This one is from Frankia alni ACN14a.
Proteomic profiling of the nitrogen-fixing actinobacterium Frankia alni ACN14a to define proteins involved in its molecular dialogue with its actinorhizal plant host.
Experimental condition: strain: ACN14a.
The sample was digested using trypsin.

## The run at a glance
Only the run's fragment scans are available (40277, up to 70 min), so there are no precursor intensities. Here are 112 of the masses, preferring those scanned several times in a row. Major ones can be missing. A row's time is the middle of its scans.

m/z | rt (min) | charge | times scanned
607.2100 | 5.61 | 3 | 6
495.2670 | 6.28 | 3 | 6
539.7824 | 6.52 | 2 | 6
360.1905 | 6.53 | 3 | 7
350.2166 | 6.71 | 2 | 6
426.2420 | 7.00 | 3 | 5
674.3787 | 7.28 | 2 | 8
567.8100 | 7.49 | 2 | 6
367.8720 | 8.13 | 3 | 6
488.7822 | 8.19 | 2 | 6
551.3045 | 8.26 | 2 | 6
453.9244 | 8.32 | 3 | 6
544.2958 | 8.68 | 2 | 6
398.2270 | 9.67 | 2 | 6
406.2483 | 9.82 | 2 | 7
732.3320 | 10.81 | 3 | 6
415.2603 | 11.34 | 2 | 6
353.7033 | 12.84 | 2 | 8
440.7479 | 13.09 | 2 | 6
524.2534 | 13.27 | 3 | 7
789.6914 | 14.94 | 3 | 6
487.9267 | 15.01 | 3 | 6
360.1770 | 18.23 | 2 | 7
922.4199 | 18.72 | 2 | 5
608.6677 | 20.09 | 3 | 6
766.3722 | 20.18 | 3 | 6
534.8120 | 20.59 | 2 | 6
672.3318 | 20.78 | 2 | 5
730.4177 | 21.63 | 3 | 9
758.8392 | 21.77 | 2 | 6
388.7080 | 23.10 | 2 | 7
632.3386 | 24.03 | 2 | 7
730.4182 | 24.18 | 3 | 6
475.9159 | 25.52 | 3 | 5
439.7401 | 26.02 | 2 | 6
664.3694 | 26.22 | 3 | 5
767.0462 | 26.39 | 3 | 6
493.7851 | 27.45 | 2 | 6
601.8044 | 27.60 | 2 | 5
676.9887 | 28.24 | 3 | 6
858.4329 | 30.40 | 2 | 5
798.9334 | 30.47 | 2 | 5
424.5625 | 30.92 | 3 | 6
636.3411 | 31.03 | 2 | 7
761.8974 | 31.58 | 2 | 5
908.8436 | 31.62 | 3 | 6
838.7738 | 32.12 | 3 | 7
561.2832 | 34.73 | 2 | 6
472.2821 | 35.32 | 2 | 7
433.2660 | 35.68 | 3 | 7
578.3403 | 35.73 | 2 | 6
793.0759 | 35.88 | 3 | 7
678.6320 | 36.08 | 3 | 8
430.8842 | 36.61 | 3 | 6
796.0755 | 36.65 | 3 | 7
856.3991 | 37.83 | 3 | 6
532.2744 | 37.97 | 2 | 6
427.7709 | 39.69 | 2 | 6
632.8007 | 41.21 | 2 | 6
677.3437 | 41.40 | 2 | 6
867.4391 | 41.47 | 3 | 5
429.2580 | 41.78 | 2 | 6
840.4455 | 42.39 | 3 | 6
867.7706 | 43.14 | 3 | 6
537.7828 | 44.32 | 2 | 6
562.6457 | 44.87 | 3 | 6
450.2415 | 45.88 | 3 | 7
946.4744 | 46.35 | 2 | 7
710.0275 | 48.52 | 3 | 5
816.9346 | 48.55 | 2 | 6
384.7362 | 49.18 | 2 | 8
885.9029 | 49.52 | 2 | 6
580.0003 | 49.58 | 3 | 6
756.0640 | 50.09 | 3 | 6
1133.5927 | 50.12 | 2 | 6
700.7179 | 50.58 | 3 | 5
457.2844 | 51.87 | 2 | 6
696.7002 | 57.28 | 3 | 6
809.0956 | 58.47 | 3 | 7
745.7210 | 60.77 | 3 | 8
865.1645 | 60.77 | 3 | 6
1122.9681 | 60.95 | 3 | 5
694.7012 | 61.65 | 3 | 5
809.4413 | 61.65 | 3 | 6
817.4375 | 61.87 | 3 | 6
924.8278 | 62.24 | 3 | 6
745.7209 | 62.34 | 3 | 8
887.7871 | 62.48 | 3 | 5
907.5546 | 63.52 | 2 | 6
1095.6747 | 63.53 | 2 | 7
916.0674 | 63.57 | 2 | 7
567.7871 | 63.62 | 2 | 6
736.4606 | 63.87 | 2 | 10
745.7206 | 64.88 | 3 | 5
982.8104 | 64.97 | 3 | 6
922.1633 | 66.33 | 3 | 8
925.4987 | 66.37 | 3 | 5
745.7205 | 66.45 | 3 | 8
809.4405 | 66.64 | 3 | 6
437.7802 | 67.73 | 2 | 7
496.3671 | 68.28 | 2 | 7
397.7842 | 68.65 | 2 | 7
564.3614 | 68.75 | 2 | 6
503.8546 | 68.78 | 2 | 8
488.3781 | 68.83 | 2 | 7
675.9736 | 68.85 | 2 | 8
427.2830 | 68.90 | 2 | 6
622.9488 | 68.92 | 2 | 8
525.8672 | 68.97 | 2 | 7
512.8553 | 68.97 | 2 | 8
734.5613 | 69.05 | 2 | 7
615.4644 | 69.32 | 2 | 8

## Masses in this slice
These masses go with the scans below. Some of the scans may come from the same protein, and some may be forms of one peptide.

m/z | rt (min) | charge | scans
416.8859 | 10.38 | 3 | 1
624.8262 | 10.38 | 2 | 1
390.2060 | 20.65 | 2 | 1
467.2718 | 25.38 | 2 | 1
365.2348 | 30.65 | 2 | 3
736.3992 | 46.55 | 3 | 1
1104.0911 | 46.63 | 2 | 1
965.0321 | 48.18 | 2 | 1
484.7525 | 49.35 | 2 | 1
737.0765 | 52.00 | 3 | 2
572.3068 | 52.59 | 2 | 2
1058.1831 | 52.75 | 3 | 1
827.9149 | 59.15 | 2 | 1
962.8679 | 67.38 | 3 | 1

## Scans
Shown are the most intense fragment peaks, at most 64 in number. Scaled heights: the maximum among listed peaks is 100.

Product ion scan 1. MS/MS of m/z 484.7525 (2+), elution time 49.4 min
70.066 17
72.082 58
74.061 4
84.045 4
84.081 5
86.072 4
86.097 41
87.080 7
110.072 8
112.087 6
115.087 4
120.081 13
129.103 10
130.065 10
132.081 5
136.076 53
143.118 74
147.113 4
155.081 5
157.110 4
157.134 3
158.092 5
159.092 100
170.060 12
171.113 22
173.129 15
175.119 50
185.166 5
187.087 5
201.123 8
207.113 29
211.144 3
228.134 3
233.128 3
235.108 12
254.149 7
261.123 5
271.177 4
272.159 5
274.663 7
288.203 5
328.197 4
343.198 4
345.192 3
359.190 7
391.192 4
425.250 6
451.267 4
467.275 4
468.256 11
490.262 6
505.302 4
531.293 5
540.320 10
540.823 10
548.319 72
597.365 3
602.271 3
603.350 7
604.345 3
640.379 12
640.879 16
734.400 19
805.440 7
Peak annotations: 175.12 y1+, 288.20 y2+, 451.27 y3+, 548.32 y4+, 274.66 y4++, 734.40 y5+, 805.44 y6+, 235.11 b2+, 157.11 y1-H2O+, 158.09 y1-NH3+, 271.18 y2-NH3+, 531.29 y4-NH3+, 359.19 y5-NH3++, 207.11 a2+, 233.13 int. PY-CO, 261.12 int. PY, 70.07 immonium P, 86.10 immonium L/I, 112.09 immonium R-NH3, 136.08 immonium Y, 159.09 immonium W
Sequence: YAWPYLR (0.99)

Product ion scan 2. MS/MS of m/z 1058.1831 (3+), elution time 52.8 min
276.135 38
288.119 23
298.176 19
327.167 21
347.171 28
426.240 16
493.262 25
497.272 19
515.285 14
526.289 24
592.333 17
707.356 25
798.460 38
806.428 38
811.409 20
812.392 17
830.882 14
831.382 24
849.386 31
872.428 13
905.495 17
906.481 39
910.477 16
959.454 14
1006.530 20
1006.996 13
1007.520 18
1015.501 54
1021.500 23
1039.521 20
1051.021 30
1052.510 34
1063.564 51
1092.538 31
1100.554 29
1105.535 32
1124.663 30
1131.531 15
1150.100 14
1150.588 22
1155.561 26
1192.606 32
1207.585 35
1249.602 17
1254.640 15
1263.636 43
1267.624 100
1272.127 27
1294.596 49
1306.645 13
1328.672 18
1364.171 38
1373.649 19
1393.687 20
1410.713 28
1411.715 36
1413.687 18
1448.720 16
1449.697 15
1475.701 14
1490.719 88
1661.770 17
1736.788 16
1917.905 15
Peak annotations: 906.48 y8+, 1021.50 y9+, 1092.54 y10+, 1207.59 y11+, 1294.60 y12+, 1393.69 y13+, 1490.72 y14+, 1917.91 y18+, 959.45 y18++, 1131.53 y21++, 1249.60 y23++, 1448.72 y27++, 276.14 b2+, 347.17 b3+, 811.41 b7+, 910.48 b8+, 1039.52 b9+, 1254.64 b11+, 1449.70 b13-NH3+, 288.12 int. ADT, 298.18 int. TPV
Sequence: FQAVDLHVESKPDNTPVSDADTAVESMIR isolated at M+1 (0.99)

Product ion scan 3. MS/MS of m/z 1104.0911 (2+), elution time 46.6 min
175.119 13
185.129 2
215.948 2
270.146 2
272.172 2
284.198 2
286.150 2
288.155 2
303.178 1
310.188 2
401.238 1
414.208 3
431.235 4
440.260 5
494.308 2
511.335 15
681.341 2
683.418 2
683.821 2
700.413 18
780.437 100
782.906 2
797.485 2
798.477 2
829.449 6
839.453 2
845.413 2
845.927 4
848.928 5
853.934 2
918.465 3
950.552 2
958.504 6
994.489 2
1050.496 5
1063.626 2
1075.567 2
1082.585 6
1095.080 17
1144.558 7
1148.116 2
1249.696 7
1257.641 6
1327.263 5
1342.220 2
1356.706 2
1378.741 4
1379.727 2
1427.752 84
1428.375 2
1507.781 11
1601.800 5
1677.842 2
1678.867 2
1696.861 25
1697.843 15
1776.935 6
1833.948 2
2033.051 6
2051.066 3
Peak annotations: 175.12 y1+, 303.18 y3+, 431.24 y5+, 700.41 y8+, 829.45 y9+, 958.50 y10+, 1144.56 y12+, 1257.64 y13+, 1356.71 y14+, 1427.75 y15+, 1696.86 y18+, 848.93 y18++, 185.13 b2+, 284.20 b3+, 511.34 b5+, 780.44 b8+, 950.55 b10+, 1063.63 b11+, 1249.70 b13+, 1378.74 b14+, 1507.78 b15+, 782.91 b16++, 839.45 b17++, 1776.94 b18+, 1833.95 b19+, 2033.05 b22+, 286.15 y3-NH3+, 414.21 y5-NH3+, 1678.87 y18-H2O+, 918.47 y19-NH3++, 494.31 b5-NH3+, 1095.08 p-H2O++
Sequence: LAVARPGDAVLGEEEGLVGAGAR (0.99)

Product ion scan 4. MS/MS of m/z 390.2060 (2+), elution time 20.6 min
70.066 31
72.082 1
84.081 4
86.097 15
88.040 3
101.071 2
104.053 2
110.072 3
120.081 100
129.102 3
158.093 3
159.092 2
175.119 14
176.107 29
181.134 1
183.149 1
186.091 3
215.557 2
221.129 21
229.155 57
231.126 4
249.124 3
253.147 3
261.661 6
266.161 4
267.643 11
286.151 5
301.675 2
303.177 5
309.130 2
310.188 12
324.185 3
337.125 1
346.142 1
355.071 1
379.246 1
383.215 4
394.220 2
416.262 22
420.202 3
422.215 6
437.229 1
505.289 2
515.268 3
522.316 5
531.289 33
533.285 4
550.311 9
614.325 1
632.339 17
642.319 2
Peak annotations: 175.12 y1+, 303.18 y3+, 416.26 y4+, 531.29 y5+, 632.34 y6+, 249.12 b2+, 158.09 y1-NH3+, 286.15 y3-NH3+, 614.33 y6-H2O+, 346.14 b3-H2O+, 221.13 a2+, 86.10 immonium L/I, 88.04 immonium D, 120.08 immonium F
Sequence: FTDLAGR (0.99)

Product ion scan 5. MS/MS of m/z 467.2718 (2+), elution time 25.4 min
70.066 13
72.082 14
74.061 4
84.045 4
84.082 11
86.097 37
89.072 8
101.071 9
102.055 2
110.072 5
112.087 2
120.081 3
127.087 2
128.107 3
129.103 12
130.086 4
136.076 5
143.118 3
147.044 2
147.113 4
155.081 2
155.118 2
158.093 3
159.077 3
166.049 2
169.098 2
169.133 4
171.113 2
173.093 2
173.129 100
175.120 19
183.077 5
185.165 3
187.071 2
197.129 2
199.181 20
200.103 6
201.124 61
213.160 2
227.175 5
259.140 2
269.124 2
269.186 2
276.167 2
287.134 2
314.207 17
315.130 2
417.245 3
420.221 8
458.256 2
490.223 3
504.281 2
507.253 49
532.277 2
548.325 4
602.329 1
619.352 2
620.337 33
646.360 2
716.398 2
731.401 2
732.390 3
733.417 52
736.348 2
Peak annotations: 175.12 y1+, 276.17 y2+, 420.22 y4+, 507.25 y5+, 620.34 y6+, 733.42 y7+, 201.12 b2+, 314.21 b3+, 158.09 y1-NH3+, 259.14 y2-NH3+, 490.22 y5-NH3+, 602.33 y6-H2O+, 716.40 y7-NH3+, 74.06 a1+, 173.13 a2+, 185.17 int. VL-CO, 199.18 int. LI-CO, 213.16 int. VL, 227.18 int. LI, 72.08 immonium V, 86.10 immonium L/I, 112.09 immonium R-NH3
Sequence: TVLISGSTR (0.99)
Looks chimeric with: AQSLDIER (2+, m/z 466.25): 200.10 b2+, 287.13 b3+, 417.25 y3+, 532.28 y4+, 732.39 y6+

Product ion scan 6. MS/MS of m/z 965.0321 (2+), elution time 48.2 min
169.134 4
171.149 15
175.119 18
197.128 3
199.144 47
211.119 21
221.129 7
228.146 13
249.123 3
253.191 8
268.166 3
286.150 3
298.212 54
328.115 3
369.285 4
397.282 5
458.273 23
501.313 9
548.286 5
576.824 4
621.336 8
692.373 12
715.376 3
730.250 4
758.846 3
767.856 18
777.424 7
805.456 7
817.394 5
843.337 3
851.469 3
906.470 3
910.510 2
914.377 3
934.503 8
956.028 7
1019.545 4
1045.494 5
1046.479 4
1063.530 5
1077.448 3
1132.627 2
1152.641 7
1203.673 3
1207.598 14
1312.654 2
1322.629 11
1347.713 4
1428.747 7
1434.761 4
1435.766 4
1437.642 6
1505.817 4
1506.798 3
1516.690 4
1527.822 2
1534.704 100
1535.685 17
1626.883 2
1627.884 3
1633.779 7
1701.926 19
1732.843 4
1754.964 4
Peak annotations: 175.12 y1+, 501.31 y4+, 777.42 y6+, 906.47 y7+, 1019.55 y8+, 1132.63 y9+, 1203.67 y10+, 1347.71 y12+, 1434.76 y13+, 1505.82 y14+, 1701.93 y16+, 851.47 y16++, 228.15 b2+, 910.51 b10+, 1152.64 b12+, 576.82 b12++, 1428.75 b14+, 1527.82 b15+, 1626.88 b16+, 1754.96 b17+, 286.15 y2-NH3+, 211.12 b2-NH3+, 956.03 p-H2O++, 268.17 int. PVA, 1435.77 y13+ isotope, 1627.88 b16+ isotope
Sequence: ARPVASGSALLEFEVVQR (0.99)
Looks chimeric with: VVVVPDDGSEEIAYPVSR (2+, m/z 965.99): 199.14 b2+, 298.21 b3+, 397.28 b4+, 458.27 y4+, 621.34 y5+, 692.37 y6+, 805.46 y7+, 934.50 y8+, 1207.60 y11+, 1322.63 y12+, 1437.64 y13+, 1534.70 y14+, 1633.78 y15+, 1732.84 y16+

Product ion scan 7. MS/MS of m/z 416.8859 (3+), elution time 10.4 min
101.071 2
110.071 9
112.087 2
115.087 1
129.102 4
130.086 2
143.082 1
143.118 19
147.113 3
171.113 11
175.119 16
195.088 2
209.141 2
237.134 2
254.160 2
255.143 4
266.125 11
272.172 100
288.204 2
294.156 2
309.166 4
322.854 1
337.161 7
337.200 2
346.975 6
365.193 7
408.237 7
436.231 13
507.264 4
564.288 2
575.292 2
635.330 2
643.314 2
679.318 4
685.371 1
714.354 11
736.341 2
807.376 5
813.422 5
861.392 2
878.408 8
Peak annotations: 175.12 y1+, 272.17 y2+, 643.31 y5+, 714.35 y6+, 813.42 y7+, 575.29 y11++, 171.11 b2+, 436.23 b5+, 254.16 y2-H2O+, 255.14 y2-NH3+, 143.12 a2+, 408.24 a5+, 115.09 int. AA-CO, 143.08 int. AA, 195.09 int. GH, 209.14 int. HV-CO, 237.13 int. HV, 266.13 int. AGH, 294.16 int. GHV, 337.16 int. AAGH, 365.19 int. AGHV, 101.07 immonium Q, 110.07 immonium H, 112.09 immonium R-NH3
Sequence: VAAGHVAQQDPR (0.99)

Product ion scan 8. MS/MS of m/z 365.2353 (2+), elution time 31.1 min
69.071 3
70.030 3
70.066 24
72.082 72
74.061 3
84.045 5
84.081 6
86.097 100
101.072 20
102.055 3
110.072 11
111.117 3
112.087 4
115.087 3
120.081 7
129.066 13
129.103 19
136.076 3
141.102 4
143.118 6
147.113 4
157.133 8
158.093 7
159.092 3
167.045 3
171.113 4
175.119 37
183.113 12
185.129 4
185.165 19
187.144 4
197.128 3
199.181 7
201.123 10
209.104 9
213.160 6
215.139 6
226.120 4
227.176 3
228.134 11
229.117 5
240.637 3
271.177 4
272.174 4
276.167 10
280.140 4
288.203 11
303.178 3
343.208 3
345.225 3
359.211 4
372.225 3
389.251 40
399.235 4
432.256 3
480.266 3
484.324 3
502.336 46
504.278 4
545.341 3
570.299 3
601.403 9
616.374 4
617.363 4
Peak annotations: 175.12 y1+, 288.20 y2+, 389.25 y3+, 502.34 y4+, 601.40 y5+, 129.07 b2+, 228.13 b3+, 158.09 y1-NH3+, 271.18 y2-NH3+, 372.23 y3-NH3+, 484.32 y4-H2O+, 101.07 a2+, 143.12 int. AV-CO, 171.11 int. AV, 185.17 int. VI-CO, 187.14 int. IT-CO, 197.13 int. IT-H2O, 213.16 int. VI, 215.14 int. IT, 72.08 immonium V, 74.06 immonium T, 86.10 immonium L/I, 112.09 immonium R-NH3
Sequence: GAVITLR (0.99)

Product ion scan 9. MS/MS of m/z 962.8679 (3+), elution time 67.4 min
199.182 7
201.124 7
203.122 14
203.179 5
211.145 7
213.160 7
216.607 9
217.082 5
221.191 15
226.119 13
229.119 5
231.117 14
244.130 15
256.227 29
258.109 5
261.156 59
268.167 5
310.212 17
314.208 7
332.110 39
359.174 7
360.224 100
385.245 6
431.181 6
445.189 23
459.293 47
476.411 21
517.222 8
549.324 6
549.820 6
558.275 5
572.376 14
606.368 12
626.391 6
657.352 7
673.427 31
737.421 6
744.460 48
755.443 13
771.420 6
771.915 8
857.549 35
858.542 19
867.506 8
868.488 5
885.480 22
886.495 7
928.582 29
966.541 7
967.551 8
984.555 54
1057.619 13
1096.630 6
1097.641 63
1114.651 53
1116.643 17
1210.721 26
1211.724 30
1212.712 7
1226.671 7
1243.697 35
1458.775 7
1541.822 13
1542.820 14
Peak annotations: none
Sequence: no peptide assigned
Seems to contain ions of: VMQTSKPLVIISEDVEGEALATLVVNK (3+, m/z 961.86): 231.12 b2+, 261.16 y2+, 359.17 b3+, 360.22 y3+, 459.29 y4+, 572.38 y5+, 673.43 y6+, 744.46 y7+, 857.55 y8+, 928.58 y9+, 984.56 b9+, 1057.62 y10+, 1097.64 b10+, 1114.65 y11+, 1210.72 b11+, 1243.70 y12+, 1541.82 b14+

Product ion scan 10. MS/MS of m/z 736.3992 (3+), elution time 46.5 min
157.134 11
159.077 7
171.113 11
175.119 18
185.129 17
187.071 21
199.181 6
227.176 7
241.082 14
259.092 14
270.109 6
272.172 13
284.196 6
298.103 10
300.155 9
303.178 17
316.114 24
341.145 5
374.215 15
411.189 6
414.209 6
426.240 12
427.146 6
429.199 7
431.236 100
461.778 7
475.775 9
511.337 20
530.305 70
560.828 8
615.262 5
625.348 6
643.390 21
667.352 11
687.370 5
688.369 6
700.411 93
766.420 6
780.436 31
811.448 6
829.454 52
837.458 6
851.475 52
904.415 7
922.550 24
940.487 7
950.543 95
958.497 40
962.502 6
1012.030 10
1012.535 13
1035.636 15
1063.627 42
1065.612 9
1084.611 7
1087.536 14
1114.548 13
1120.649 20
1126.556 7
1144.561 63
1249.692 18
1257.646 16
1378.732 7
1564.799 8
The same neutral mass as scan 3, in a different charge state and at about the same time. Recurring here: that scan's y1+, y3+, y5+, y8+, y9+, y10+, y12+ and y13+.
Peak annotations: 175.12 y1+, 303.18 y3+, 374.22 y4+, 431.24 y5+, 530.31 y6+, 643.39 y7+, 700.41 y8+, 829.45 y9+, 958.50 y10+, 1087.54 y11+, 1144.56 y12+, 1257.65 y13+, 962.50 y20++, 1012.03 y21++, 185.13 b2+, 284.20 b3+, 511.34 b5+, 780.44 b8+, 851.48 b9+, 426.24 b9++, 950.54 b10+, 475.78 b10++, 1063.63 b11+, 1120.65 b12+, 560.83 b12++, 1249.69 b13+, 625.35 b13++, 1378.73 b14+, 1564.80 b16+, 414.21 y5-NH3+, 811.45 y9-H2O+, 940.49 y10-H2O+, 1126.56 y12-H2O+, 157.13 a2+, 922.55 a10+, 1035.64 a11+, 159.08 int. DA-CO, 171.11 int. AV, 187.07 int. DA, 241.08 int. EE-H2O, 259.09 int. EE, 270.11 int. PGD, 298.10 int. GEE-H2O, 300.16 int. LGE, 316.11 int. GEE, 341.15 int. PGDA, 429.20 int. LGEE, 1012.54 y21++ isotope
Sequence: LAVARPGDAVLGEEEGLVGAGAR (0.99)

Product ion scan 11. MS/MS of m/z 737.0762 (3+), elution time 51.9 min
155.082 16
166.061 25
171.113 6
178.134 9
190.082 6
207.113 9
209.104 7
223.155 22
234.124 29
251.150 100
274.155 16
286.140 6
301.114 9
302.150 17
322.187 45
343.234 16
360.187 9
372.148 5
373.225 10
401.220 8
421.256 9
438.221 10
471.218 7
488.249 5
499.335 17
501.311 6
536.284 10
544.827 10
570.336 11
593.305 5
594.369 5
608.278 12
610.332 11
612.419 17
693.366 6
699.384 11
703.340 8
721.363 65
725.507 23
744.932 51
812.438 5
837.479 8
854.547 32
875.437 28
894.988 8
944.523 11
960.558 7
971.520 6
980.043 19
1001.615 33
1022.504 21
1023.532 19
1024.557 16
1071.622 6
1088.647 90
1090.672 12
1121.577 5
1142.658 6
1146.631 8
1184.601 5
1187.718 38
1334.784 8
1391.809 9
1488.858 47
Peak annotations: 343.23 y3+, 499.34 y4+, 612.42 y5+, 725.51 y6+, 854.55 y7+, 1001.62 y8+, 501.31 y8++, 1088.65 y9+, 544.83 y9++, 1187.72 y10+, 1334.78 y11+, 1391.81 y12+, 1488.86 y13+, 744.93 y13++, 837.48 y15++, 894.99 y16++, 944.52 y17++, 980.04 y18++, 699.38 y19+++, 251.15 b2+, 322.19 b3+, 421.26 b4+, 536.28 b5+, 593.31 b6+, 721.36 b7+, 875.44 b9+, 438.22 b9++, 1022.50 b10+, 1121.58 b11+, 1071.62 y9-NH3+, 971.52 y18-NH3++, 223.16 a2+, 693.37 a7+, 155.08 int. PG, 171.11 int. AV, 209.10 int. HA, 286.14 int. AVD, 301.11 int. DGQ, 302.15 int. PGF, 401.22 int. PGFV, 488.25 int. PGFVS
Sequence: LHAVDGQPGFVSFELLRPVK (0.99)

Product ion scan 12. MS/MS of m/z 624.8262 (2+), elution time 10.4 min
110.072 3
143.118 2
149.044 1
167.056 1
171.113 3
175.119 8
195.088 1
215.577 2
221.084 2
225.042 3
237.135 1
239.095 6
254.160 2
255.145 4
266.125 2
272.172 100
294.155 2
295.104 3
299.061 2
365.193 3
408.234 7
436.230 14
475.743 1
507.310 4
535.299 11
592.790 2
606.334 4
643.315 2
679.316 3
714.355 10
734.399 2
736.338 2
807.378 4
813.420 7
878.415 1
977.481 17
Same neutral mass as scan 7, at another charge and at about the same time. Shared peaks include that scan's b2+, b5+, y1+, y2+, y5+, y6+ and y7+.
Peak annotations: 175.12 y1+, 272.17 y2+, 643.32 y5+, 714.36 y6+, 813.42 y7+, 475.74 y8++, 171.11 b2+, 436.23 b5+, 535.30 b6+, 606.33 b7+, 734.40 b8+, 977.48 b10+, 254.16 y2-H2O+, 255.15 y2-NH3+, 143.12 a2+, 408.23 a5+, 195.09 int. GH, 237.14 int. HV, 266.13 int. AGH, 294.16 int. GHV, 365.19 int. AGHV, 110.07 immonium H
Sequence: VAAGHVAQQDPR (0.99)

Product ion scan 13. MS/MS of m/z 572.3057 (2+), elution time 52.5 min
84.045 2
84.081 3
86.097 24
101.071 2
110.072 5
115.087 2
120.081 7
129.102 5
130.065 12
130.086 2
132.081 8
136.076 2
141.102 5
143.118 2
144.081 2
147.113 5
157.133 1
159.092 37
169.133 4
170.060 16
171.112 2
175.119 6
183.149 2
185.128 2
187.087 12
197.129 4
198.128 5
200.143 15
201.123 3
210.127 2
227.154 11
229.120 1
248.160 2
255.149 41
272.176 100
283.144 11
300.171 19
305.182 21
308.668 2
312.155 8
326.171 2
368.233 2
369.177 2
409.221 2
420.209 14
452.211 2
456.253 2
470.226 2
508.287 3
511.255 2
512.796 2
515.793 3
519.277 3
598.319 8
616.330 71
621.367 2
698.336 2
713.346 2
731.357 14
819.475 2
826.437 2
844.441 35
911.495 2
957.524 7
Peak annotations: 147.11 y1+, 248.16 y2+, 305.18 y3+, 420.21 y4+, 519.28 y5+, 616.33 y6+, 308.67 y6++, 731.36 y7+, 844.44 y8+, 957.52 y9+, 300.17 b2+, 129.10 y1-H2O+, 130.09 y1-NH3+, 598.32 y6-H2O+, 713.35 y7-H2O+, 826.44 y8-H2O+, 272.18 a2+, 169.13 int. PV-CO, 197.13 int. PV, 201.12 int. LD-CO, 229.12 int. LD, 312.16 int. DPV, 326.17 int. LDP, 369.18 int. PVDG, 470.23 int. PVDGT, 84.08 immonium K-NH3, 86.10 immonium L/I, 159.09 immonium W
Sequence: WILDPVDGTK (0.99)

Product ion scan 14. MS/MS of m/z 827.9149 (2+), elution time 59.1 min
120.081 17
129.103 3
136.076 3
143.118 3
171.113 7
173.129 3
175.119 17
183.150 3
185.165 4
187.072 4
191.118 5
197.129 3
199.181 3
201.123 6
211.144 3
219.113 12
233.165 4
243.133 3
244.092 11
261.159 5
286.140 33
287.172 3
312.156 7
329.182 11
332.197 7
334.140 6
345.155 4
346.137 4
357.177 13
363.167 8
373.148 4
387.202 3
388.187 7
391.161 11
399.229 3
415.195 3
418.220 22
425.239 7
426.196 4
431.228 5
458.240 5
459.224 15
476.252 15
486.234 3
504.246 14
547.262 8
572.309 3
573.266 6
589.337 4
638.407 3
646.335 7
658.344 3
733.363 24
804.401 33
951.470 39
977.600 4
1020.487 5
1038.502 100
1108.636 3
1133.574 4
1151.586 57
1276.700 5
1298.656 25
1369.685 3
Peak annotations: 175.12 y1+, 418.22 y3+, 547.26 y4+, 646.34 y5+, 733.36 y6+, 804.40 y7+, 951.47 y8+, 1038.50 y9+, 1151.59 y10+, 1298.66 y11+, 1369.69 y12+, 171.11 b2+, 286.14 b3+, 357.18 b4+, 504.25 b5+, 1020.49 y9-H2O+, 1133.57 y10-H2O+, 486.23 b5-H2O+, 143.12 a2+, 329.18 a4+, 476.25 a5+, 173.13 int. LS-CO, 187.07 int. DA, 191.12 int. AF-CO, 201.12 int. LS, 219.11 int. AF, 233.17 int. FL-CO, 244.09 int. GDA, 261.16 int. FL, 332.20 int. AFL, 334.14 int. DAF, 373.15 int. EGW, 391.16 int. GDAF, 120.08 immonium F
Sequence: LGDAFLSFASVEGWR (0.99)

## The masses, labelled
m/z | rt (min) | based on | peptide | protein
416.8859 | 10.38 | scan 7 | VAAGHVAQQDPR | non-specific serine/threonine protein kinase (Q0RFM1)
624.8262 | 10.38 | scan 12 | VAAGHVAQQDPR | non-specific serine/threonine protein kinase (Q0RFM1)
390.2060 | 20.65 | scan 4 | FTDLAGR | Histidinol-phosphatase (Q0RD32)
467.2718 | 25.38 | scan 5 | TVLISGSTR | Short chain dehydrogenase (Q0RK88)
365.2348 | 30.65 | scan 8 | GAVITLR | non-specific serine/threonine protein kinase (Q0RFM1)
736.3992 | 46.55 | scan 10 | LAVARPGDAVLGEEEGLVGAGAR | Histidinol-phosphatase (Q0RD32)
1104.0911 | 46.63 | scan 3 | LAVARPGDAVLGEEEGLVGAGAR | Histidinol-phosphatase (Q0RD32)
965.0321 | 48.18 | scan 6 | ARPVASGSALLEFEVVQR | ABM domain-containing protein (Q0RQ12)
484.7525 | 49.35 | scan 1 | YAWPYLR | Short chain dehydrogenase (Q0RK88)
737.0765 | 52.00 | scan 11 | LHAVDGQPGFVSFELLRPVK | ABM domain-containing protein (Q0RQ12)
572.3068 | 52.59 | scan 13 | WILDPVDGTK | Histidinol-phosphatase (Q0RD32)
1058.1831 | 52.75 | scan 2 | FQAVDLHVESKPDNTPVSDADTAVESMIR isolated at M+1 | Histidinol-phosphatase (Q0RD32)
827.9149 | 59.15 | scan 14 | LGDAFLSFASVEGWR | Histidinol-phosphatase (Q0RD32)
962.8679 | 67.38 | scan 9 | unknown | -

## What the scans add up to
- Scans 1 and 5: 2 peptides of Short chain dehydrogenase (FRAAL3426, Q0RK88). These scans cover residues 9-17 and 131-137 of its 257 residues.
- Scans 2, 3, 4, 10, 13 and 14: 5 peptides of Histidinol-phosphatase (FRAAL6017, Q0RD32). These scans cover residues 36-64, 67-89, 92-101, 164-178 and 240-246 of its 271 residues.
- Scans 6 and 11: 2 peptides of ABM domain-containing protein (FRAAL1712, Q0RQ12). These scans cover residues 27-46 and 80-97 of its 104 residues.
- Scans 7, 8 and 12: 2 peptides of non-specific serine/threonine protein kinase (FRAAL5081, Q0RFM1). These scans cover residues 502-513 and 521-527 of its 755 residues.